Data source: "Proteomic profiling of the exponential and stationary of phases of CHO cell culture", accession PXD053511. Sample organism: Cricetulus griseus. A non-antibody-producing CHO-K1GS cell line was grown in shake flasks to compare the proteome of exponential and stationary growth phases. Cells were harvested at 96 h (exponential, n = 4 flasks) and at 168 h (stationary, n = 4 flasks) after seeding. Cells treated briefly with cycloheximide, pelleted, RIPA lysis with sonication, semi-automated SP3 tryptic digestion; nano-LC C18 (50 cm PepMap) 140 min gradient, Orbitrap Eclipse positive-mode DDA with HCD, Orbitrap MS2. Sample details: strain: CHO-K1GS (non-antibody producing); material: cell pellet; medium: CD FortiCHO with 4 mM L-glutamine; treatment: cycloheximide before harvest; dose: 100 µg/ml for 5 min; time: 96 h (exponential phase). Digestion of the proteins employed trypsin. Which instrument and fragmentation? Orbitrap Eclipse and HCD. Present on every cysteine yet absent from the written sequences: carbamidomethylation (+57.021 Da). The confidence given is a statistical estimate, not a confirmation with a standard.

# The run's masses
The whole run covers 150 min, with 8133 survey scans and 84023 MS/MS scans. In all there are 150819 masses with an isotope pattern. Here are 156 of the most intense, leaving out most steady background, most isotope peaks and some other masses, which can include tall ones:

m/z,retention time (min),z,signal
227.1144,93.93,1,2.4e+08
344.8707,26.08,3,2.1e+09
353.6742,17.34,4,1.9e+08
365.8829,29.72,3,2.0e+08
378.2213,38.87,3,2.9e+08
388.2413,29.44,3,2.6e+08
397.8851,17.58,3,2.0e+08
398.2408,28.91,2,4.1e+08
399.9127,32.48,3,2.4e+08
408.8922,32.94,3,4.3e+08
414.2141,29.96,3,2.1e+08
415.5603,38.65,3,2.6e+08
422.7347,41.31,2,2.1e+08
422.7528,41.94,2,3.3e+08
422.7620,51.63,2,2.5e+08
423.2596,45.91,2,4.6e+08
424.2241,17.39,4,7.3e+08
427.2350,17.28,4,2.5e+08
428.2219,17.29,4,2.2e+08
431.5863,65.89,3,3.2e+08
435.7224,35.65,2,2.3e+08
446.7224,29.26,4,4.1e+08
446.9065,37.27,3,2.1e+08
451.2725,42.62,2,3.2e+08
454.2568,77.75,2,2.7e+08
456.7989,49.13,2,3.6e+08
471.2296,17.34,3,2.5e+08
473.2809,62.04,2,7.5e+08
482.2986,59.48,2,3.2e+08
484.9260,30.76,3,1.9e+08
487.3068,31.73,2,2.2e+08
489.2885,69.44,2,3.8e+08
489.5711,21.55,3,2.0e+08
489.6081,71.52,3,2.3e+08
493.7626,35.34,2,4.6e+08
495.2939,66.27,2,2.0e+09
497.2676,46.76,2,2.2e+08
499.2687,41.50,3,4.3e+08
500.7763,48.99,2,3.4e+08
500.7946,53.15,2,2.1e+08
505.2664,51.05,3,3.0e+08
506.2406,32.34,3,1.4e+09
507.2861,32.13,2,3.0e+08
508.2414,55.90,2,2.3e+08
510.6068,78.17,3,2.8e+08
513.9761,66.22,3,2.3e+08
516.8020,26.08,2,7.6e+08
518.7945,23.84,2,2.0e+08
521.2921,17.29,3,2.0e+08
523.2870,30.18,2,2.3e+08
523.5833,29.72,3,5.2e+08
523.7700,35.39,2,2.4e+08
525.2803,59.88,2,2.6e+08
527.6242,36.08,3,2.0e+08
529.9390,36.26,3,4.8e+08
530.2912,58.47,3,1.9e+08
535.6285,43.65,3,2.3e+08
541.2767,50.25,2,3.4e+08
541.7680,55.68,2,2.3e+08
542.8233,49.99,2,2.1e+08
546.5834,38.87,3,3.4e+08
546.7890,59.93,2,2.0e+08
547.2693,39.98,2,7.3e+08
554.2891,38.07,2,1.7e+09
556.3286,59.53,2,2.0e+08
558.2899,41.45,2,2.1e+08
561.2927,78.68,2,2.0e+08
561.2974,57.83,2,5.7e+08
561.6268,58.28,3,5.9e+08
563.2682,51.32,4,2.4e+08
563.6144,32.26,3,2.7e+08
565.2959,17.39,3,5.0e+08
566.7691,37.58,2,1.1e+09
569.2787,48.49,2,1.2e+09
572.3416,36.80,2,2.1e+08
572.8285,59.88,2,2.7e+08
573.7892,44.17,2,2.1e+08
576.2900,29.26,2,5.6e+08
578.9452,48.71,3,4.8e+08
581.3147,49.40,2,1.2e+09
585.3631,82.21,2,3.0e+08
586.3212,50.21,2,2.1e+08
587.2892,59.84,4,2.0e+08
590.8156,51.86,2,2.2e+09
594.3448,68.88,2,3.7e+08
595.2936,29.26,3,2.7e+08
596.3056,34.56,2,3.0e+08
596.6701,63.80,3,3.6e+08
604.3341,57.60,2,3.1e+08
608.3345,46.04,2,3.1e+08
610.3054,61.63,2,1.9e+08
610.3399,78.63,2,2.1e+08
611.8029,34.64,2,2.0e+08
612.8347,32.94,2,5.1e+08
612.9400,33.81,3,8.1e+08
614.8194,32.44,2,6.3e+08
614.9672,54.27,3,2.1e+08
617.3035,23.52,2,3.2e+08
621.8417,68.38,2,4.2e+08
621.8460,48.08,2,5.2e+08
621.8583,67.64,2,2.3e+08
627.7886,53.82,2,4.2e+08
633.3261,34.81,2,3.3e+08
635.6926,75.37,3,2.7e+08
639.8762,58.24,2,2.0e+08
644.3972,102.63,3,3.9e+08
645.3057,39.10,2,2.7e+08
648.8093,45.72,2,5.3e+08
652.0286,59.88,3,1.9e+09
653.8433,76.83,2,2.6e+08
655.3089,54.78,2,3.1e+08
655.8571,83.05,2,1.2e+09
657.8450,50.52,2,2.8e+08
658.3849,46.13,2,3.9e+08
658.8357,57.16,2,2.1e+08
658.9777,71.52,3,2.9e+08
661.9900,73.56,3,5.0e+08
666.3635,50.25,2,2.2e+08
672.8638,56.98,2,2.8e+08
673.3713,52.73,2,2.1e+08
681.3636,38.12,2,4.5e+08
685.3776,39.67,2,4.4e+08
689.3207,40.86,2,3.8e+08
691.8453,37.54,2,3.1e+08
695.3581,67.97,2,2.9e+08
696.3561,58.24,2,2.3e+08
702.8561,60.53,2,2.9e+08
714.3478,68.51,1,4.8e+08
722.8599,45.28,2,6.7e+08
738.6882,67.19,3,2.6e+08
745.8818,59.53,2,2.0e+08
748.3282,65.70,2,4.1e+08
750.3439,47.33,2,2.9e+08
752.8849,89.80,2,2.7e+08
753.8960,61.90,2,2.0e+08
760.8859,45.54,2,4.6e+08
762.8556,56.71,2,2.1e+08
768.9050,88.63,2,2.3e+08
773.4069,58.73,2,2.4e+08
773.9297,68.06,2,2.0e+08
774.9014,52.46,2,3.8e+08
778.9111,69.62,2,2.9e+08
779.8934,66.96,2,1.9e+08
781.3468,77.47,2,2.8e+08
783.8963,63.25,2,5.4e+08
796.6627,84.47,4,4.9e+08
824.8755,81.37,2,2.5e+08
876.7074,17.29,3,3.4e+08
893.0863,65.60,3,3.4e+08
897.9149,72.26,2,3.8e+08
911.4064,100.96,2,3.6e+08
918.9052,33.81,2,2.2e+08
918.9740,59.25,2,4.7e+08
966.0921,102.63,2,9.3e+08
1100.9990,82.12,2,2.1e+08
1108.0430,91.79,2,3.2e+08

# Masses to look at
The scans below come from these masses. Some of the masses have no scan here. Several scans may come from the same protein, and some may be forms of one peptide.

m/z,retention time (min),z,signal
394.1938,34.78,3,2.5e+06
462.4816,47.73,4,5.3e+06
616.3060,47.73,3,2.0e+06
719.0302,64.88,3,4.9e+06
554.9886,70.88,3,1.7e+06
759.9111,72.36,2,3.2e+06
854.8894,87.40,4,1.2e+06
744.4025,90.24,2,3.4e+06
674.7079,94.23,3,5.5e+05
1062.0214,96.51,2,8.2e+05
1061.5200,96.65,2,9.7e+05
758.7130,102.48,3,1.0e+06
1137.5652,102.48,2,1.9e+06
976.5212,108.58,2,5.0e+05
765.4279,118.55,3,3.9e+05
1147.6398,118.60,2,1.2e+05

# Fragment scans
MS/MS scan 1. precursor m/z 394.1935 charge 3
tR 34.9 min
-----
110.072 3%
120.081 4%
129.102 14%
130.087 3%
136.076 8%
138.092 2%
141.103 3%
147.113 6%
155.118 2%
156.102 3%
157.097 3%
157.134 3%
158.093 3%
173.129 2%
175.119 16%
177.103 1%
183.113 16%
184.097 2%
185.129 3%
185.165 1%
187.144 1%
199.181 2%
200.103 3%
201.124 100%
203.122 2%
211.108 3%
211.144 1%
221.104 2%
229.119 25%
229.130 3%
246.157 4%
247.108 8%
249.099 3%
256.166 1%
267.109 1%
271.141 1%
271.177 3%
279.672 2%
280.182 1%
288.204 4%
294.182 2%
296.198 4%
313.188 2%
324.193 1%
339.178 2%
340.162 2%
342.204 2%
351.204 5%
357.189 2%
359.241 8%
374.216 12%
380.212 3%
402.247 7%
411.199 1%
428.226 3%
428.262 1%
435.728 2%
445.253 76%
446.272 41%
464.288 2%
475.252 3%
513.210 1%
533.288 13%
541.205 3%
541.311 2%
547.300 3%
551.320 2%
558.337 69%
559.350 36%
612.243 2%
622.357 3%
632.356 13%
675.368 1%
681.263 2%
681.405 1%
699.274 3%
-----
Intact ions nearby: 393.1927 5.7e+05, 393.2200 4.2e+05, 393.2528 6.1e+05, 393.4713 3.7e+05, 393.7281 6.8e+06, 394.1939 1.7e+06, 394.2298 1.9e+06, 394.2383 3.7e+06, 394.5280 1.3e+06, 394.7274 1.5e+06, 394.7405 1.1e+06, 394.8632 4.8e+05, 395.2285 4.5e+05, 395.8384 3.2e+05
Annotation: 147.113: y(1) +K; 294.182: y(2) +F; 351.204: y(3) +G; 464.288: y(4) +L; 551.320: y(5) +S; 622.357: y(6) +A; 380.212: y(7) 2+ +H; 129.102: y(1)-H2O; 130.087: y(1)-NH3; 435.728: y(8)-H2O 2+; 541.205: b(4)-H2O; 612.243: b(5)-H2O; 699.274: b(6)-H2O; 110.072: imm. H; 120.081: imm. F; 136.076: imm. Y
ID: EYEHASLGFK
Est. probability: 0.90
Competing matches: none close
Source protein: Polynucleotide 5'-hydroxyl-kinase NOL9 (A0A8C2QN95)

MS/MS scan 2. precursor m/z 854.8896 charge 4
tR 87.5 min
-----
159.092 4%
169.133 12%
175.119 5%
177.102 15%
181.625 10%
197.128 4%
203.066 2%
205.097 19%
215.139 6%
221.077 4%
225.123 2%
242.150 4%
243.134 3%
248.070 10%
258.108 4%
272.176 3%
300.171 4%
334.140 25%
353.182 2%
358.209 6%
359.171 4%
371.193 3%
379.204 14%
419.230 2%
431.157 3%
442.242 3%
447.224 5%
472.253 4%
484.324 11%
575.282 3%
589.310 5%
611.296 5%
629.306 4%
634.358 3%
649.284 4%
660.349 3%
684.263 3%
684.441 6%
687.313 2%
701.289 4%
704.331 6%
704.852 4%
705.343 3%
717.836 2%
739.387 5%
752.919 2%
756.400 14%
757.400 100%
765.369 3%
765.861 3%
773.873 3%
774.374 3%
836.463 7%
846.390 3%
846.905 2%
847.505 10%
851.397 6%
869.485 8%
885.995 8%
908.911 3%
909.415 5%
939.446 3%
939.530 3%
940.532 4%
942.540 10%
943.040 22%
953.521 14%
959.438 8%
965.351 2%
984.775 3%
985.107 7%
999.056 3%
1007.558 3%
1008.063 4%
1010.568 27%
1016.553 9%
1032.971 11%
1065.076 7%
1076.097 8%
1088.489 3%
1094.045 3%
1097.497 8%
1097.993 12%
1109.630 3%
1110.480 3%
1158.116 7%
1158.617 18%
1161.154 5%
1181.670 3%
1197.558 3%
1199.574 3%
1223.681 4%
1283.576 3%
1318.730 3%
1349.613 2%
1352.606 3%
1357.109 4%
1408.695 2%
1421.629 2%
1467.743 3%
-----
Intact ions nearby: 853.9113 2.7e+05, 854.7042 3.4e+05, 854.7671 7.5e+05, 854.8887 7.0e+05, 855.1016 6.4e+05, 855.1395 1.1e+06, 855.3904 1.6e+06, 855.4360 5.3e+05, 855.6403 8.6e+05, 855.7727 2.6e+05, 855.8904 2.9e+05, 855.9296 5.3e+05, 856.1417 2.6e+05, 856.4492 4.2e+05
Annotation: 442.242: y(4); 589.310: y(5) +F; 660.349: y(6) +A; 757.400: y(7) +P; 379.204: y(7) 2+; 953.521: y(9) +PV; 908.911: y(16) 2+; 959.438: y(17) 2+ +T; 1032.971: y(18) 2+ +F; 1097.497: y(19) 2+ +E; 1197.558: y(21) 2+ +SL; 1283.576: y(23) 2+ +GD; 1357.109: y(24) 2+ +F; 1421.629: y(25) 2+ +E; 205.097: b(2) +GF; 334.140: b(3) +E; 447.224: b(4) +I; 575.282: b(5) +Q; 704.331: b(6) +E; 851.397: b(7) +F; 1110.480: b(10) +GDS; 1352.606: b(12) +LE; 739.387: y(7)-H2O; 1088.489: y(19)-H2O 2+; 177.102: a(2); 419.230: a(4); 169.133: internal-PV-CO; 197.128: internal-PV; 203.066: internal-DS; 215.139: internal-EI-CO; 225.123: internal-EI-H2O; 242.150: internal-IQ; 243.134: internal-EI; 248.070: internal-SC; 258.108: internal-QE; 353.182: internal-EIQ-H2O; 371.193: internal-EIQ; 611.296: internal-PAFTGH; 909.415: y(16) 2+ M+1; 1097.993: y(19) 2+ M+1
ID: GFEIQEFGDSLEFTDEEKDSCPVPAFTGHK
Est. probability: 0.99
Competing matches: none close
Source protein: Polynucleotide 5'-hydroxyl-kinase NOL9 (A0A8C2QN95)

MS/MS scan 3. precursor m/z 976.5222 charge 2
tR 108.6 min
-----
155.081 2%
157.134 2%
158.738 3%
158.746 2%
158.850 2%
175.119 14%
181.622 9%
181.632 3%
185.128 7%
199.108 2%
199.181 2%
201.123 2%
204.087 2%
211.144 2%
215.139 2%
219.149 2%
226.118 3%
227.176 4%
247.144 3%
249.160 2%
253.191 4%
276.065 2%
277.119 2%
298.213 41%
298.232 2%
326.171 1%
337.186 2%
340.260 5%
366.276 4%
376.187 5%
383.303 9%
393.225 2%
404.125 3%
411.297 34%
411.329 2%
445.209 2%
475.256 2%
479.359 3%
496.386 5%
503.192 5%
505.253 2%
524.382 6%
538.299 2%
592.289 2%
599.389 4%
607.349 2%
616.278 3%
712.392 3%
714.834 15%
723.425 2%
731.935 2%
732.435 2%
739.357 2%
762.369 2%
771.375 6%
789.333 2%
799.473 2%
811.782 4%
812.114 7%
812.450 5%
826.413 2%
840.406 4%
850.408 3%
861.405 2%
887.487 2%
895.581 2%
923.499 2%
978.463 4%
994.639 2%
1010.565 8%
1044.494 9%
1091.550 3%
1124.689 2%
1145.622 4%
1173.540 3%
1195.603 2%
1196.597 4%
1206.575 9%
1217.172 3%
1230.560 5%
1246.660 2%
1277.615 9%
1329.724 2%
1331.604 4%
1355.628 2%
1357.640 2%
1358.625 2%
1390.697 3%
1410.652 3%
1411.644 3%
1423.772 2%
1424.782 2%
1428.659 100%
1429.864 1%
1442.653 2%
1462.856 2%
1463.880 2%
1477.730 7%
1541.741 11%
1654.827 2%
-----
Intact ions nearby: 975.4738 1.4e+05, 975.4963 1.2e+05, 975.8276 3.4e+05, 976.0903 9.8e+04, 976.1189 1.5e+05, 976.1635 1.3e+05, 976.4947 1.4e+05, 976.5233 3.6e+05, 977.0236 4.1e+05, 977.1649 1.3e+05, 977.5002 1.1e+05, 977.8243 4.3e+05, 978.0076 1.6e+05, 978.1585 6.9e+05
Annotation: 175.119: y(1) +R; 505.253: y(4) +GIC; 592.289: y(5) +S; 739.357: y(6) +F; 840.406: y(7) +T; 1044.494: y(9) +GF; 1173.540: y(10) +E; 1230.560: y(11) +G; 1331.604: y(12) +T; 1428.659: y(13) +P; 714.834: y(13) 2+; 1541.741: y(14) +L; 771.375: y(14) 2+; 1654.827: y(15) +L; 185.128: b(2) +AL; 298.213: b(3) +L; 411.297: b(4) +L; 524.382: b(5) +L; 1410.652: y(13)-H2O; 1411.644: y(13)-NH3; 762.369: y(14)-H2O 2+; 157.134: a(2); 383.303: a(4); 496.386: a(5); 199.108: internal-PT; 199.181: internal-LL-CO; 211.144: internal-LP; 227.176: internal-LL; 340.260: internal-LLL
ID: ALLLLPTGEGFTFSGICR
Est. probability: 0.99
Competing matches: none close
Source protein: Polynucleotide 5'-hydroxyl-kinase NOL9 (A0A8C2QN95)

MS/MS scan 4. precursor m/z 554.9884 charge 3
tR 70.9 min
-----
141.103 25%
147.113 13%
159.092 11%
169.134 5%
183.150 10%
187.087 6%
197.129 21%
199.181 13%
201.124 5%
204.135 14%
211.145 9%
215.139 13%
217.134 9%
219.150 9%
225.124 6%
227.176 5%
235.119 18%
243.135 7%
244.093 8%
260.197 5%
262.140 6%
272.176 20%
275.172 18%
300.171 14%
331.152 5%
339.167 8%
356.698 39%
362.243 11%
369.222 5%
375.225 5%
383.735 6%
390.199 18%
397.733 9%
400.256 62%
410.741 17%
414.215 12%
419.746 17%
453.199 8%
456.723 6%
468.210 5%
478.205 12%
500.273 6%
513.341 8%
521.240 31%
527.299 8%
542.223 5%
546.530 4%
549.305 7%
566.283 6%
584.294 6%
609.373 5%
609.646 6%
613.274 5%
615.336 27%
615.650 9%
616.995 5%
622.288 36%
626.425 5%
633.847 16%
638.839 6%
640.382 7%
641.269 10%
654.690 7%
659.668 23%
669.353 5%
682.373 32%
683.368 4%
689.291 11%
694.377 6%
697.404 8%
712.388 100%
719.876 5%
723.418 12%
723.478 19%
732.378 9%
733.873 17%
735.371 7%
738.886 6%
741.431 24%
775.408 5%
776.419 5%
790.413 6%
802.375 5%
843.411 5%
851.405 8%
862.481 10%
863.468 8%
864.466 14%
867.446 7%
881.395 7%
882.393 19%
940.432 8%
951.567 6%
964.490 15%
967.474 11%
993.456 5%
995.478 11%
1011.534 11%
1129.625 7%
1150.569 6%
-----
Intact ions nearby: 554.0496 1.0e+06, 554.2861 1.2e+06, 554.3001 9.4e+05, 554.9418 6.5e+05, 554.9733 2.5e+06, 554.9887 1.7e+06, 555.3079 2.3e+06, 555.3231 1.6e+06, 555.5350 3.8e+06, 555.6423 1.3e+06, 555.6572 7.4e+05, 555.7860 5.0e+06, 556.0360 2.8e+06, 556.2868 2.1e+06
Annotation: 147.113: y(1) +K; 260.197: y(2) +L; 615.336: y(5) +PEE; 712.388: y(6) +P; 356.698: y(6) 2+; 414.215: b(3) +LYH; 527.299: b(4) +I; 640.382: b(5) +L; 741.431: b(6) +T; 419.746: b(7) 2+ +P; 951.567: b(8) +L; 500.273: y(4)-H2O; 694.377: y(6)-H2O; 723.418: b(6)-H2O; 410.741: b(7)-H2O 2+; 453.199: internal-PPEE; 566.283: internal-PPEEL
ID: LYHILTPLPPEELK
Est. probability: 0.99
Competing matches: none close
Source protein: Polynucleotide 5'-hydroxyl-kinase NOL9 (A0A8C2QN95)
Apparently also in the isolation window: ELNEEKLEKLEELTMDGAK, 4+, precursor 555.54. Ions: 243.135: b(2); 275.172: y(3); 390.199: y(4); 521.240: y(5); 622.288: y(6); 735.371: y(7); 993.456: y(9)

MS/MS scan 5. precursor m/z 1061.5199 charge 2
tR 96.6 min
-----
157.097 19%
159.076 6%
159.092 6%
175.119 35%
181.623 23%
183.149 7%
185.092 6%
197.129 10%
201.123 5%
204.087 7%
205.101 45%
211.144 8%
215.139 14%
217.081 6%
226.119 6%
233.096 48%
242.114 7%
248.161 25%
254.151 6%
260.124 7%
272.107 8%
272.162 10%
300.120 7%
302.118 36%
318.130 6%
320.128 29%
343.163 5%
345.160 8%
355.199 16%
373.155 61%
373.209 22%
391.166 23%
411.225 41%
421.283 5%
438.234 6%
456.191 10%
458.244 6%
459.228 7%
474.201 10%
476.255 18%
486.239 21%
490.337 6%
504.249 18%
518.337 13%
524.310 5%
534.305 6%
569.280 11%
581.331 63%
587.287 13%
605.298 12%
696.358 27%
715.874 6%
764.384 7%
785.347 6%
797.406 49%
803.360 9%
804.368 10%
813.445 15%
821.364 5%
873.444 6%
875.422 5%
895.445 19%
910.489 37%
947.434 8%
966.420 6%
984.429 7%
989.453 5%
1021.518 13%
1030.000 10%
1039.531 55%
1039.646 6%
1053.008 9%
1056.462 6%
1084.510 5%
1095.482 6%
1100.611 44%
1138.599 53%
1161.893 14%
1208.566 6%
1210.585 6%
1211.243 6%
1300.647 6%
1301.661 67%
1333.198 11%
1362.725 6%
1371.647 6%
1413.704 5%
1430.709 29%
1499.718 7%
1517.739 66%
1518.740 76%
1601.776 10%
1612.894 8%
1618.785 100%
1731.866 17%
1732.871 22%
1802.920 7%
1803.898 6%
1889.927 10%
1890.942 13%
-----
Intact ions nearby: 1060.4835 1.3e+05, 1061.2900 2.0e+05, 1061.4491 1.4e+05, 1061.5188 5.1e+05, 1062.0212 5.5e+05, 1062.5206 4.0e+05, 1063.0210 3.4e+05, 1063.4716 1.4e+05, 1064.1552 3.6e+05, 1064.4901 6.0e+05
Annotation: 248.161: y(2) +TK; 411.225: y(3) +Y; 524.310: y(4) +L; 581.331: y(5) +G; 696.358: y(6) +D; 797.406: y(7) +T; 910.489: y(8) +L; 1039.531: y(9) +E; 1138.599: y(10) +V; 1301.661: y(11) +Y; 1430.709: y(12) +E; 1517.739: y(13) +S; 1618.785: y(14) +T; 1731.866: y(15) +L; 1802.920: y(16) +A; 1889.927: y(17) +S; 233.096: b(2) +TM; 320.128: b(3) +S; 391.166: b(4) +A; 504.249: b(5) +L; 605.298: b(6) +T; 821.364: b(8) +SE; 984.429: b(9) +Y; 1021.518: y(9)-H2O; 1499.718: y(13)-H2O; 302.118: b(3)-H2O; 373.155: b(4)-H2O; 486.239: b(5)-H2O; 587.287: b(6)-H2O; 803.360: b(8)-H2O; 966.420: b(9)-H2O; 205.101: a(2); 476.255: a(5); 1053.008: precursor-NH3 2+; 159.076: internal-SA; 197.129: internal-LT-H2O; 215.139: internal-LT; 217.081: internal-SE; 254.151: internal-SAL-H2O; 272.162: internal-SAL; 300.120: internal-TSE-H2O; 318.130: internal-TSE; 373.209: internal-SALT; 1518.740: y(13) M+1; 1732.871: y(15) M+1; 1890.942: y(17) M+1
ID: TMSALTSEYVELTDGLYTK
Est. probability: 0.99
Competing matches: none close
Source protein: Polynucleotide 5'-hydroxyl-kinase NOL9 (A0A8C2QN95)

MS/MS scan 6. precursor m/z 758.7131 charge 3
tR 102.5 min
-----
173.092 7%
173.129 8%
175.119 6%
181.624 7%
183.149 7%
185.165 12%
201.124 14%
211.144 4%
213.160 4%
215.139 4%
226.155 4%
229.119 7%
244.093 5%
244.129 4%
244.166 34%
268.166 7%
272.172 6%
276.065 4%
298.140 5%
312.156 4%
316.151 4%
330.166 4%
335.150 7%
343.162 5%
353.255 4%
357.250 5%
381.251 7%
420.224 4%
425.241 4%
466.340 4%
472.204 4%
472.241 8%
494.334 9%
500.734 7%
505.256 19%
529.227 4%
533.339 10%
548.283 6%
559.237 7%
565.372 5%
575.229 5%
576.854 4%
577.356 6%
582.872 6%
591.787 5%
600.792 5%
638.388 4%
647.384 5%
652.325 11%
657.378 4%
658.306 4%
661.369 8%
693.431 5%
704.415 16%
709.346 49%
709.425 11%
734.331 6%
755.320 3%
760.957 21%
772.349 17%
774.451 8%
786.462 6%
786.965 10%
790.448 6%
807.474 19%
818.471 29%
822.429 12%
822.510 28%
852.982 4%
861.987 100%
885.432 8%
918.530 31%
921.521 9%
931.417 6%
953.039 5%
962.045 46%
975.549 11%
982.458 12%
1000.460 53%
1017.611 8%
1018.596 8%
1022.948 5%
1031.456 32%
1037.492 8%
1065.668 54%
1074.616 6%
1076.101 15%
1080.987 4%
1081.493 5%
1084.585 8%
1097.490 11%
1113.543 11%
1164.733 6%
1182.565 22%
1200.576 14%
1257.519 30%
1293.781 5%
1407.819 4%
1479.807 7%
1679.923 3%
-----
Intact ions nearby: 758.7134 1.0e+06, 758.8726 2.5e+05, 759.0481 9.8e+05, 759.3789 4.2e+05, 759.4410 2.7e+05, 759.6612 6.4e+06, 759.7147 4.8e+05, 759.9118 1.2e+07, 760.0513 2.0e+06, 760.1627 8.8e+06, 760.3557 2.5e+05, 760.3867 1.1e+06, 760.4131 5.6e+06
Annotation: 175.119: y(1) +R; 335.150: y(2) +C; 505.256: y(4) +GI; 652.325: y(5) +F; 709.346: y(6) +G; 822.429: y(7) +L; 982.458: y(8) +C; 1097.490: y(9) +D; 1257.519: y(10) +C; 734.331: y(12) 2+ +PI; 268.166: b(3) +GPI; 381.251: b(4) +L; 494.334: b(5) +L; 565.372: b(6) +A; 693.431: b(7) +Q; 807.474: b(8) +N; 1017.611: b(10) +PI; 790.448: b(8)-NH3; 353.255: a(4); 466.340: a(5)
ID: GPILLAQNPICDCLGFGICR
Est. probability: 0.99
Competing matches: none close
Source protein: Polynucleotide 5'-hydroxyl-kinase NOL9 (A0A8C2QN95)
Apparently also in the isolation window: DKLDGNELDLSLSDLNEVPVKELAALPK, 4+, precursor 759.66. Ions: 244.129: b(2); 244.166: y(2); 357.250: y(3); 472.241: b(4); 772.349: b(7); 885.432: b(8); 1000.460: b(9); 1065.668: y(10); 1113.543: b(10); 1164.733: y(11); 1200.576: b(11); 1293.781: y(12); 1407.819: y(13)

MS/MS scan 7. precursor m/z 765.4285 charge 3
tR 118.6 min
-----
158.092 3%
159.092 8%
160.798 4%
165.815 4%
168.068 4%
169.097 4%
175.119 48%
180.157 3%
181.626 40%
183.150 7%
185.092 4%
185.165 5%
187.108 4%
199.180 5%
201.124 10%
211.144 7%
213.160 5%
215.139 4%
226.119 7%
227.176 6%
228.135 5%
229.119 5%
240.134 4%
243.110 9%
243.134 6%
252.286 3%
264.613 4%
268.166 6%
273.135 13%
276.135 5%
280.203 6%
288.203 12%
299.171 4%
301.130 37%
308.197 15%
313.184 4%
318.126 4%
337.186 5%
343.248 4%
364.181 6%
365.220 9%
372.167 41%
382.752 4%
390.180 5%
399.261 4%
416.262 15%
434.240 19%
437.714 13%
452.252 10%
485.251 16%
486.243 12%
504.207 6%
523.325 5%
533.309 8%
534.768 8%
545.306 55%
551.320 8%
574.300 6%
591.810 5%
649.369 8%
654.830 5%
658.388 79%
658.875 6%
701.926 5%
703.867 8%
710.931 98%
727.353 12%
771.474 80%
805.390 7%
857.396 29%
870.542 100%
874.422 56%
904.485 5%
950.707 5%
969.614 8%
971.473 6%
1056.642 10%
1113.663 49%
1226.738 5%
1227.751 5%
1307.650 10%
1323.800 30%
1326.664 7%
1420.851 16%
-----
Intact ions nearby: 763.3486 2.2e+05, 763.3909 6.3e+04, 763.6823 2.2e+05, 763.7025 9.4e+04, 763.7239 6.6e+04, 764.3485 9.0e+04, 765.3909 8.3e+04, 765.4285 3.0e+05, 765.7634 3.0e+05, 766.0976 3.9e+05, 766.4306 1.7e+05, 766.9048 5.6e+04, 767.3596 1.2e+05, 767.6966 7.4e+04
Annotation: 175.119: y(1) +R; 288.203: y(2) +L; 416.262: y(3) +Q; 545.306: y(4) +E; 658.388: y(5) +L; 771.474: y(6) +L; 870.542: y(7) +V; 969.614: y(8) +V; 1056.642: y(9) +S; 1113.663: y(10) +G; 1226.738: y(11) +L; 1323.800: y(12) +P; 1420.851: y(13) +P; 710.931: y(13) 2+; 301.130: b(2) +NW; 372.167: b(3) +A; 485.251: b(4) +I; 727.353: b(6) +QN; 874.422: b(7) +F; 971.473: b(8) +P; 158.092: y(1)-NH3; 701.926: y(13)-H2O 2+; 857.396: b(7)-NH3; 1307.650: b(12)-H2O; 273.135: a(2); 169.097: internal-SV-H2O; 183.150: internal-PL-CO; 185.165: internal-VL-CO; 187.108: internal-SV; 199.180: internal-LL-CO; 211.144: internal-PL; 213.160: internal-VL; 215.139: internal-LE-CO; 227.176: internal-LL; 243.110: internal-QN; 243.134: internal-LE; 268.166: internal-PLG; 308.197: internal-PPL; 365.220: internal-PPLG; 390.180: internal-QNF; 399.261: internal-SVVL; 452.252: internal-PPLGS; 551.320: internal-PPLGSV; 159.092: imm. W; 1227.751: y(11) M+1
ID: NWAIQNFPPLGSVVLLEQLR
Est. probability: 0.99
Competing matches: none close
Source protein: Polynucleotide 5'-hydroxyl-kinase NOL9 (A0A8C2QN95)

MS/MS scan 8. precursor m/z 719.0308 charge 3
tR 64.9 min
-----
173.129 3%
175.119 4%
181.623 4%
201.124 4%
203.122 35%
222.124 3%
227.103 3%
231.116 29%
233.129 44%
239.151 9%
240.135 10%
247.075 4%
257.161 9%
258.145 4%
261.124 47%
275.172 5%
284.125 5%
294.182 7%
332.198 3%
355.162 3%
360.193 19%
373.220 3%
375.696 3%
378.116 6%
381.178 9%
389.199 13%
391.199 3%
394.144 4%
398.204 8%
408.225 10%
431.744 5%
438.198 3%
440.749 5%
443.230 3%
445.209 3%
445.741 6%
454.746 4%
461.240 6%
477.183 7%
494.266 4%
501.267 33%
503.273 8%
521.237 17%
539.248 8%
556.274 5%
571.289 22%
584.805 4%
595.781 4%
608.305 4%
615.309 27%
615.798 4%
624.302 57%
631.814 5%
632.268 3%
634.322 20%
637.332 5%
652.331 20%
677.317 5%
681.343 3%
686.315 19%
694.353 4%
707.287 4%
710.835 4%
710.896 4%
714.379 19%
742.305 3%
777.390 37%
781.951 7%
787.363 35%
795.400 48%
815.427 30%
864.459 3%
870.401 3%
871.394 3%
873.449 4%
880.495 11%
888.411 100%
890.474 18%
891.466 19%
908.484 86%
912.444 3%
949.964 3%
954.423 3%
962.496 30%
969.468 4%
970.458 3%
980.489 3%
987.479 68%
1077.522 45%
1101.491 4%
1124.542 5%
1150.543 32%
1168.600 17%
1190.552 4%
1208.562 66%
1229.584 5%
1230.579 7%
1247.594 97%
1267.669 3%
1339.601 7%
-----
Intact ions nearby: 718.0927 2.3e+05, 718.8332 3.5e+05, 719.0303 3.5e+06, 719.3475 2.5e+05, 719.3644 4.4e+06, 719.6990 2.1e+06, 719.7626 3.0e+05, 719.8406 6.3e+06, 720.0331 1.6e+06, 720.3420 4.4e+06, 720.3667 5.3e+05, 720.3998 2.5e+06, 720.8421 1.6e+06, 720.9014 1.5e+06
Annotation: 294.182: y(2) +FK; 408.225: y(3) +N; 571.289: y(4) +Y; 686.315: y(5) +D; 787.363: y(6) +T; 888.411: y(7) +T; 987.479: y(8) +V; 1150.543: y(9) +Y; 1247.594: y(10) +P; 624.302: y(10) 2+; 949.964: y(17) 2+; 257.161: b(2) +KQ; 637.332: b(6); 694.353: b(7) +G; 795.400: b(8) +T; 398.204: b(8) 2+; 908.484: b(9) +I; 454.746: b(9) 2+; 503.273: b(10) 2+ +P; 1168.600: b(11) +Y; 584.805: b(11) 2+; 1267.669: b(12) +V; 391.199: y(3)-NH3; 870.401: y(7)-H2O; 969.468: y(8)-H2O; 970.458: y(8)-NH3; 1229.584: y(10)-H2O; 1230.579: y(10)-NH3; 239.151: b(2)-H2O; 240.135: b(2)-NH3; 777.390: b(8)-H2O; 389.199: b(8)-H2O 2+; 890.474: b(9)-H2O; 891.466: b(9)-NH3; 445.741: b(9)-H2O 2+; 494.266: b(10)-H2O 2+; 880.495: a(9); 173.129: internal-VT-CO; 201.124: internal-VT; 227.103: internal-PE; 233.129: internal-PY-CO; 261.124: internal-PY; 284.125: internal-GPE; 360.193: internal-PYV; 381.178: internal-PGPE; 438.198: internal-PGPEG; 461.240: internal-PYVT; 539.248: internal-PGPEGT; 677.317: internal-PYVTTD
ID: KQPGPEGTIPYVTTDYNFK
Est. probability: 0.99
Competing matches: none close
Source protein: Polynucleotide 5'-hydroxyl-kinase NOL9 (A0A8C2QN95)
Apparently also in the isolation window: VMMDFTVNPEQK, 2+, precursor 719.84. Ions: 231.116: b(2); 275.172: y(2); 477.183: b(4); 501.267: y(4); 615.309: y(5); 714.379: y(6); 815.427: y(7); 962.496: y(8); 1077.522: y(9); 1208.562: y(10); 1339.601: y(11)

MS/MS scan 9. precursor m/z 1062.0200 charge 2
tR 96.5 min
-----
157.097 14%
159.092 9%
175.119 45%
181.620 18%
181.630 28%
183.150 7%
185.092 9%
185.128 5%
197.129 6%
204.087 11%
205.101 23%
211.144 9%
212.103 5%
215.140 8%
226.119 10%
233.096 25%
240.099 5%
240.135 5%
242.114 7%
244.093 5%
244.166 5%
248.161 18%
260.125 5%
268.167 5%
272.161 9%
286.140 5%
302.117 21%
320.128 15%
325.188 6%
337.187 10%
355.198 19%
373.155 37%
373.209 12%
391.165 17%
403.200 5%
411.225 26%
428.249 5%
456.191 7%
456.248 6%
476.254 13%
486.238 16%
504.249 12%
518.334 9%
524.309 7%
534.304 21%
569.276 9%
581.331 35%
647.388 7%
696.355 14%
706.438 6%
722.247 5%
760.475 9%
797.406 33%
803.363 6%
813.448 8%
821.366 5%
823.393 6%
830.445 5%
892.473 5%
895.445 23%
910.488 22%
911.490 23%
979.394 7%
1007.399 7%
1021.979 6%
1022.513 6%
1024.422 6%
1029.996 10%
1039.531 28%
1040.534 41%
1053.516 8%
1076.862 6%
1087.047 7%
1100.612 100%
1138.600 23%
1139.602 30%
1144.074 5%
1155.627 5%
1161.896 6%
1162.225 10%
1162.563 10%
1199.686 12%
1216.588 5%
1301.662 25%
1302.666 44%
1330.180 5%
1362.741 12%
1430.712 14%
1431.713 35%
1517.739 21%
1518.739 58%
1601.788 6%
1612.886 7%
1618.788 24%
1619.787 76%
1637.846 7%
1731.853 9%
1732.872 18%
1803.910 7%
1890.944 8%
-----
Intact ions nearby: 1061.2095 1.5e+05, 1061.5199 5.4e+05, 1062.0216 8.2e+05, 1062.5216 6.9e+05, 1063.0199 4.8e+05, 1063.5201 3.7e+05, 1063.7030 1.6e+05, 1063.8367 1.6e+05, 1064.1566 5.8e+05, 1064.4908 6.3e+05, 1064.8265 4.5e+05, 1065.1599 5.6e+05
Annotation: 248.161: y(2) +TK; 411.225: y(3) +Y; 524.309: y(4) +L; 581.331: y(5) +G; 696.355: y(6) +D; 797.406: y(7) +T; 910.488: y(8) +L; 1039.531: y(9) +E; 1138.600: y(10) +V; 1301.662: y(11) +Y; 1430.712: y(12) +E; 1517.739: y(13) +S; 1618.788: y(14) +T; 233.096: b(2) +TM; 320.128: b(3) +S; 391.165: b(4) +A; 504.249: b(5) +L; 821.366: b(8) +TSE; 892.473: y(8)-H2O; 1022.513: y(9)-NH3; 302.117: b(3)-H2O; 373.155: b(4)-H2O; 486.238: b(5)-H2O; 803.363: b(8)-H2O; 205.101: a(2); 476.254: a(5); 272.161: internal-SAL; 286.140: internal-DGL; 373.209: internal-SALT; 403.200: internal-MSAL; 911.490: y(8) M+1; 1040.534: y(9) M+1; 1139.602: y(10) M+1; 1302.666: y(11) M+1; 1431.713: y(12) M+1; 1518.739: y(13) M+1; 1619.787: y(14) M+1
ID: TMSALTSEYVELTDGLYTK as its M+1 isotope
Est. probability: 0.99
Competing matches: none close
Source protein: Polynucleotide 5'-hydroxyl-kinase NOL9 (A0A8C2QN95)

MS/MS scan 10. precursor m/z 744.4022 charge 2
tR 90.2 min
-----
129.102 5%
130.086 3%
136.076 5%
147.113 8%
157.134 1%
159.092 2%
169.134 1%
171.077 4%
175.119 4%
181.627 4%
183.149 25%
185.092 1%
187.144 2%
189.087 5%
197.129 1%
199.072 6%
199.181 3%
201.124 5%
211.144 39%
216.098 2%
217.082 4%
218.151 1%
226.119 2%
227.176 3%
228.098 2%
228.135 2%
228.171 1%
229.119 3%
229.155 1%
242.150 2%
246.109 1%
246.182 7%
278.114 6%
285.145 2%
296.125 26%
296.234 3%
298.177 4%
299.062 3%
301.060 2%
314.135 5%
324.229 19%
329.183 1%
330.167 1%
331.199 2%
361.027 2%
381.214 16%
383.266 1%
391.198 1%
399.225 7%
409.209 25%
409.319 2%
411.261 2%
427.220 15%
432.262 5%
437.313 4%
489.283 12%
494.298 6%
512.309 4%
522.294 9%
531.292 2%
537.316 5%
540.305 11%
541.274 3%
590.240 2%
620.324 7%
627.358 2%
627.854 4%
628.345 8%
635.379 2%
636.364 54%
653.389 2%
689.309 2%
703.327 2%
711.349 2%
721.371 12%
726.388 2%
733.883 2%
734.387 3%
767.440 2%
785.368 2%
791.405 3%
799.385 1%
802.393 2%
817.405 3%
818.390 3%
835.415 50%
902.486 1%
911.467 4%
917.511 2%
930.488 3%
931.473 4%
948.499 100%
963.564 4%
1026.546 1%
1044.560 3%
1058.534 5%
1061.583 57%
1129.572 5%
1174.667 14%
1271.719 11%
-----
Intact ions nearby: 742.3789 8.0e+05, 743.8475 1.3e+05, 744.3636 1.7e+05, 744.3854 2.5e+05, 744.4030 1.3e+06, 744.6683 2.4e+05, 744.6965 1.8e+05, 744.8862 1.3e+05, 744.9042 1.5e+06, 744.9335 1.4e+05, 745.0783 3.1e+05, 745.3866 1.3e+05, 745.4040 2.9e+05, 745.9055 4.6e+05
Annotation: 147.113: y(1) +K; 246.182: y(2) +V; 432.262: y(3) +W; 489.283: y(4) +G; 620.324: y(5) +M; 721.371: y(6) +T; 835.415: y(7) +N; 948.499: y(8) +I; 1061.583: y(9) +I; 531.292: y(9) 2+; 1174.667: y(10) +L; 1271.719: y(11) +P; 636.364: y(11) 2+; 217.082: b(2) +ES; 314.135: b(3) +P; 427.220: b(4) +L; 540.305: b(5) +I; 653.389: b(6) +I; 129.102: y(1)-H2O; 130.086: y(1)-NH3; 228.171: y(2)-H2O; 229.155: y(2)-NH3; 817.405: y(7)-H2O; 818.390: y(7)-NH3; 930.488: y(8)-H2O; 931.473: y(8)-NH3; 1044.560: y(9)-NH3; 627.358: y(11)-H2O 2+; 627.854: y(11)-NH3 2+; 199.072: b(2)-H2O; 296.125: b(3)-H2O; 409.209: b(4)-H2O; 522.294: b(5)-H2O; 635.379: b(6)-H2O; 189.087: a(2); 399.225: a(4); 512.309: a(5); 183.149: internal-PL-CO; 185.092: internal-SP; 199.181: internal-LI-CO; 211.144: internal-PL; 216.098: internal-NT; 227.176: internal-LI; 228.135: internal-IN; 298.177: internal-SPL; 324.229: internal-PLI; 329.183: internal-INT; 411.261: internal-SPLI; 437.313: internal-PLII; 159.092: imm. W
ID: ESPLIINTMGWVK
Est. probability: 0.99
Competing matches: none close
Source protein: Polynucleotide 5'-hydroxyl-kinase NOL9 (A0A8C2QN95)

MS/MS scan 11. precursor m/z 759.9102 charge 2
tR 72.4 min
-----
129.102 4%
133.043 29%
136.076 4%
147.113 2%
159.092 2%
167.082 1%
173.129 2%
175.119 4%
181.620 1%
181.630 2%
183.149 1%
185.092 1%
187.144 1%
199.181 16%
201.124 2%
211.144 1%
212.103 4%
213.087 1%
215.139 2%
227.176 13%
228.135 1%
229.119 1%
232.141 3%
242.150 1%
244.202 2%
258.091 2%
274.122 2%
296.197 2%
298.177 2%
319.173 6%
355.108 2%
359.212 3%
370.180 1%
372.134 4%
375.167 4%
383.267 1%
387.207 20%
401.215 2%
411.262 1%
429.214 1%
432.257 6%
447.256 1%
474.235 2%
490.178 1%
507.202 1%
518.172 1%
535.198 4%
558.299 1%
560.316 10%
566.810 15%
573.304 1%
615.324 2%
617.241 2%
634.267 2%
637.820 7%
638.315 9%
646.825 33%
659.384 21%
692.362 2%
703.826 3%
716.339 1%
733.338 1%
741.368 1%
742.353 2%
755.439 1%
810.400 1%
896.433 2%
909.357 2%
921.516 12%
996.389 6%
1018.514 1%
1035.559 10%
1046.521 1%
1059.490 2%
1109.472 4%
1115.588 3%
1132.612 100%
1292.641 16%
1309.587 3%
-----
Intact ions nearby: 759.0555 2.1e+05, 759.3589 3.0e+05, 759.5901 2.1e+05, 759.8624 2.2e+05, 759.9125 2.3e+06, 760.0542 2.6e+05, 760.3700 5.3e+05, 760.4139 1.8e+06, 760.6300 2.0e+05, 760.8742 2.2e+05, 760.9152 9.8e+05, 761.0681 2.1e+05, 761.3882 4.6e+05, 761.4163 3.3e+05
Annotation: 175.119: y(1) +R; 232.141: y(2) +G; 319.173: y(3) +S; 432.257: y(4) +L; 560.316: y(5) +Q; 659.384: y(6) +V; 921.516: y(8) +YV; 1035.559: y(9) +N; 1132.612: y(10) +P; 566.810: y(10) 2+; 1292.641: y(11) +C; 646.825: y(11) 2+; 227.176: b(2) +LL; 387.207: b(3) +C; 1115.588: y(10)-NH3; 558.299: y(10)-NH3 2+; 637.820: y(11)-H2O 2+; 638.315: y(11)-NH3 2+; 199.181: a(2); 359.212: a(3); 173.129: internal-LS-CO; 201.124: internal-LS; 212.103: internal-PN; 228.135: internal-VQ; 242.150: internal-QL; 258.091: internal-CP; 274.122: internal-LC; 372.134: internal-CPN; 375.167: internal-PNY; 474.235: internal-PNYV; 535.198: internal-CPNY; 573.304: internal-PNYVV; 133.043: imm. C(cam); 136.076: imm. Y
ID: LLCPNYVVQLSGR
Est. probability: 0.99
Competing matches: none close
Source protein: Polynucleotide 5'-hydroxyl-kinase NOL9 (A0A8C2QN95)

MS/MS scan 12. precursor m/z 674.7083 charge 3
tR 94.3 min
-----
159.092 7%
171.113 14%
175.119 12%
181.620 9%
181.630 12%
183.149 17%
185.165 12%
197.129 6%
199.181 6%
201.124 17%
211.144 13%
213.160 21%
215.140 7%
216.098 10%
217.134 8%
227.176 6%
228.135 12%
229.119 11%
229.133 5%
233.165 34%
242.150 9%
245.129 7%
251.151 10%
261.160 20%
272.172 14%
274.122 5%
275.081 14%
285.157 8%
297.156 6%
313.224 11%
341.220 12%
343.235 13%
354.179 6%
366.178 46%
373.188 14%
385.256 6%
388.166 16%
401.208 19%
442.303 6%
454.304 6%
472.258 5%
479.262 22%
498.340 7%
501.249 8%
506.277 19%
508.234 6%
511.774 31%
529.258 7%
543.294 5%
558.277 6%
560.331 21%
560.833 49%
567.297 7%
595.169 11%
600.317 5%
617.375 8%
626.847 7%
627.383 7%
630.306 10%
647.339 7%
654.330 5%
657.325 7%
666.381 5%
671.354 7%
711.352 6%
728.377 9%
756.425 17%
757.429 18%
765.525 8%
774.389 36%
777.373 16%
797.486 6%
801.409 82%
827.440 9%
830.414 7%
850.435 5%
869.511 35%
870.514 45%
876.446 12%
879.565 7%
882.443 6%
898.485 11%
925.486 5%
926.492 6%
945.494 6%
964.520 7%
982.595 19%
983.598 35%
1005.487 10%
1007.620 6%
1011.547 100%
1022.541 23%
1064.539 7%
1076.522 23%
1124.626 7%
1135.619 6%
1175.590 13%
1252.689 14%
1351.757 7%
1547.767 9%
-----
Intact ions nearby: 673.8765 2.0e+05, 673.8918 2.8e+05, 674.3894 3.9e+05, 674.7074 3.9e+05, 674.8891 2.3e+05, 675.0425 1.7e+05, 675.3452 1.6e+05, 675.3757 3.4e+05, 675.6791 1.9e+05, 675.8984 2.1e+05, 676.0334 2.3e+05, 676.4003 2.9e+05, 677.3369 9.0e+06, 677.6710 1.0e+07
Annotation: 567.297: y(4); 801.409: y(6) +PH; 401.208: y(6) 2+; 506.277: y(8) 2+ +PI; 1124.626: y(9) +I; 1252.689: y(11) +GA; 626.847: y(11) 2+; 1351.757: y(12) +V; 171.113: b(2) +AV; 285.157: b(3) +N; 558.277: b(5) +CL; 671.354: b(6) +L; 827.440: b(8) +VG; 898.485: b(9) +A; 654.330: b(6)-NH3; 228.135: internal-VGA; 242.150: internal-GAI; 341.220: internal-LVGA; 388.166: internal-NCL; 501.249: internal-NCLL; 508.234: internal-IPHC
ID: AVNCLLVGAIPIPHCIFK
Est. probability: 0.99
Competing matches: none close
Source protein: Polynucleotide 5'-hydroxyl-kinase NOL9 (A0A8C2QN95)

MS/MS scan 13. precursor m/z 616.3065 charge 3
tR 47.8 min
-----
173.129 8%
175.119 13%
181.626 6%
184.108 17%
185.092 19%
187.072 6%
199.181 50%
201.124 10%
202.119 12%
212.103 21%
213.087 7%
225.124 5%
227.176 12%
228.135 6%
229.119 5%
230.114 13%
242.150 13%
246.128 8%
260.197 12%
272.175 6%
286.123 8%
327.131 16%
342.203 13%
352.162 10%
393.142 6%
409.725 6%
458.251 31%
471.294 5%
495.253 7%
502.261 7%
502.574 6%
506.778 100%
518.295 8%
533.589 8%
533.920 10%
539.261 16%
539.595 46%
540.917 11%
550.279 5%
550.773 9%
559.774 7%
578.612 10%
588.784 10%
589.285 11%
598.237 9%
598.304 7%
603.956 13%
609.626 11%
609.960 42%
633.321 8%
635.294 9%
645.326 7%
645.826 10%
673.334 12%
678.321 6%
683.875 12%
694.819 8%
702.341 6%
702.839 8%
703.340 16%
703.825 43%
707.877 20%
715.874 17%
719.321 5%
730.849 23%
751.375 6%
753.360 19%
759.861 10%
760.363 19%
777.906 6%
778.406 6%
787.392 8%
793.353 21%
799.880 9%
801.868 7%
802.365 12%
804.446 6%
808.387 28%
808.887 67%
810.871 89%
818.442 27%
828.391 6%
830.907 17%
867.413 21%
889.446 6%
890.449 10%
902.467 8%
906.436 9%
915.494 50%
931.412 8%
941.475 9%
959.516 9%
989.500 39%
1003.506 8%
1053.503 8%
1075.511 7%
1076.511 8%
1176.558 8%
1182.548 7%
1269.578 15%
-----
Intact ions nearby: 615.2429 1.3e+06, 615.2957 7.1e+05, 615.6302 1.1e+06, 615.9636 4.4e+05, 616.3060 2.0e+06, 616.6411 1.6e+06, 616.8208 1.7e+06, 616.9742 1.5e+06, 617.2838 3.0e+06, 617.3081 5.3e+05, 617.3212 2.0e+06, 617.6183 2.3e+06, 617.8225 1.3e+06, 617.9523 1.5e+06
Annotation: 518.295: y(4); 633.321: y(5) +D; 793.353: y(6) +C; 906.436: y(7) +L; 1053.503: y(8) +F; 1182.548: y(9) +E; 1269.578: y(10) +S; 635.294: y(10) 2+; 703.825: y(11) 2+ +H; 753.360: y(12) 2+ +V; 502.574: y(12) 3+; 810.871: y(13) 2+ +D; 540.917: y(13) 3+; 867.413: y(14) 2+ +I; 578.612: y(14) 3+; 227.176: b(2) +LI; 342.203: b(3) +D; 941.475: b(8); 694.819: y(11)-H2O 2+; 801.868: y(13)-H2O 2+; 802.365: y(13)-NH3 2+; 199.181: a(2); 352.162: internal-DVH
ID: LIDVHSEFLCDKNEK
Est. probability: 0.99
Competing matches: none close
Source protein: Polynucleotide 5'-hydroxyl-kinase NOL9 (A0A8C2QN95)

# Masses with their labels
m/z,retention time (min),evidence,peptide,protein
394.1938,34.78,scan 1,EYEHASLGFK,Polynucleotide 5'-hydroxyl-kinase NOL9 (A0A8C2QN95)
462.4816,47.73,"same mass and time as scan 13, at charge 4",LIDVHSEFLCDKNEK,Polynucleotide 5'-hydroxyl-kinase NOL9 (A0A8C2QN95)
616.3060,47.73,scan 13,LIDVHSEFLCDKNEK,Polynucleotide 5'-hydroxyl-kinase NOL9 (A0A8C2QN95)
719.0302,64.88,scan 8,KQPGPEGTIPYVTTDYNFK,Polynucleotide 5'-hydroxyl-kinase NOL9 (A0A8C2QN95)
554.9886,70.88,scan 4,LYHILTPLPPEELK,Polynucleotide 5'-hydroxyl-kinase NOL9 (A0A8C2QN95)
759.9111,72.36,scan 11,LLCPNYVVQLSGR,Polynucleotide 5'-hydroxyl-kinase NOL9 (A0A8C2QN95)
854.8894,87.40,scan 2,GFEIQEFGDSLEFTDEEKDSCPVPAFTGHK,Polynucleotide 5'-hydroxyl-kinase NOL9 (A0A8C2QN95)
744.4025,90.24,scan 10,ESPLIINTMGWVK,Polynucleotide 5'-hydroxyl-kinase NOL9 (A0A8C2QN95)
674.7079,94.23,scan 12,AVNCLLVGAIPIPHCIFK,Polynucleotide 5'-hydroxyl-kinase NOL9 (A0A8C2QN95)
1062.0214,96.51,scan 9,TMSALTSEYVELTDGLYTK as its M+1 isotope,Polynucleotide 5'-hydroxyl-kinase NOL9 (A0A8C2QN95)
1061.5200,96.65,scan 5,TMSALTSEYVELTDGLYTK,Polynucleotide 5'-hydroxyl-kinase NOL9 (A0A8C2QN95)
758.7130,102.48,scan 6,GPILLAQNPICDCLGFGICR,Polynucleotide 5'-hydroxyl-kinase NOL9 (A0A8C2QN95)
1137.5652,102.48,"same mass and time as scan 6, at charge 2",GPILLAQNPICDCLGFGICR,Polynucleotide 5'-hydroxyl-kinase NOL9 (A0A8C2QN95)
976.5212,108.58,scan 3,ALLLLPTGEGFTFSGICR,Polynucleotide 5'-hydroxyl-kinase NOL9 (A0A8C2QN95)
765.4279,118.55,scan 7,NWAIQNFPPLGSVVLLEQLR,Polynucleotide 5'-hydroxyl-kinase NOL9 (A0A8C2QN95)
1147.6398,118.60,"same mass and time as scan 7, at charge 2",NWAIQNFPPLGSVVLLEQLR,Polynucleotide 5'-hydroxyl-kinase NOL9 (A0A8C2QN95)

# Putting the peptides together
- Scans 1, 2, 3, 4, 5, 6, 7, 8, 9, 10, 11, 12 and 13: 12 peptides of Polynucleotide 5'-hydroxyl-kinase NOL9 (A0A8C2QN95). These scans cover residues 266-283, 351-370, 539-551, 564-576, 579-597, 606-650, 733-752, 760-810 and 822-831 of its 836 residues.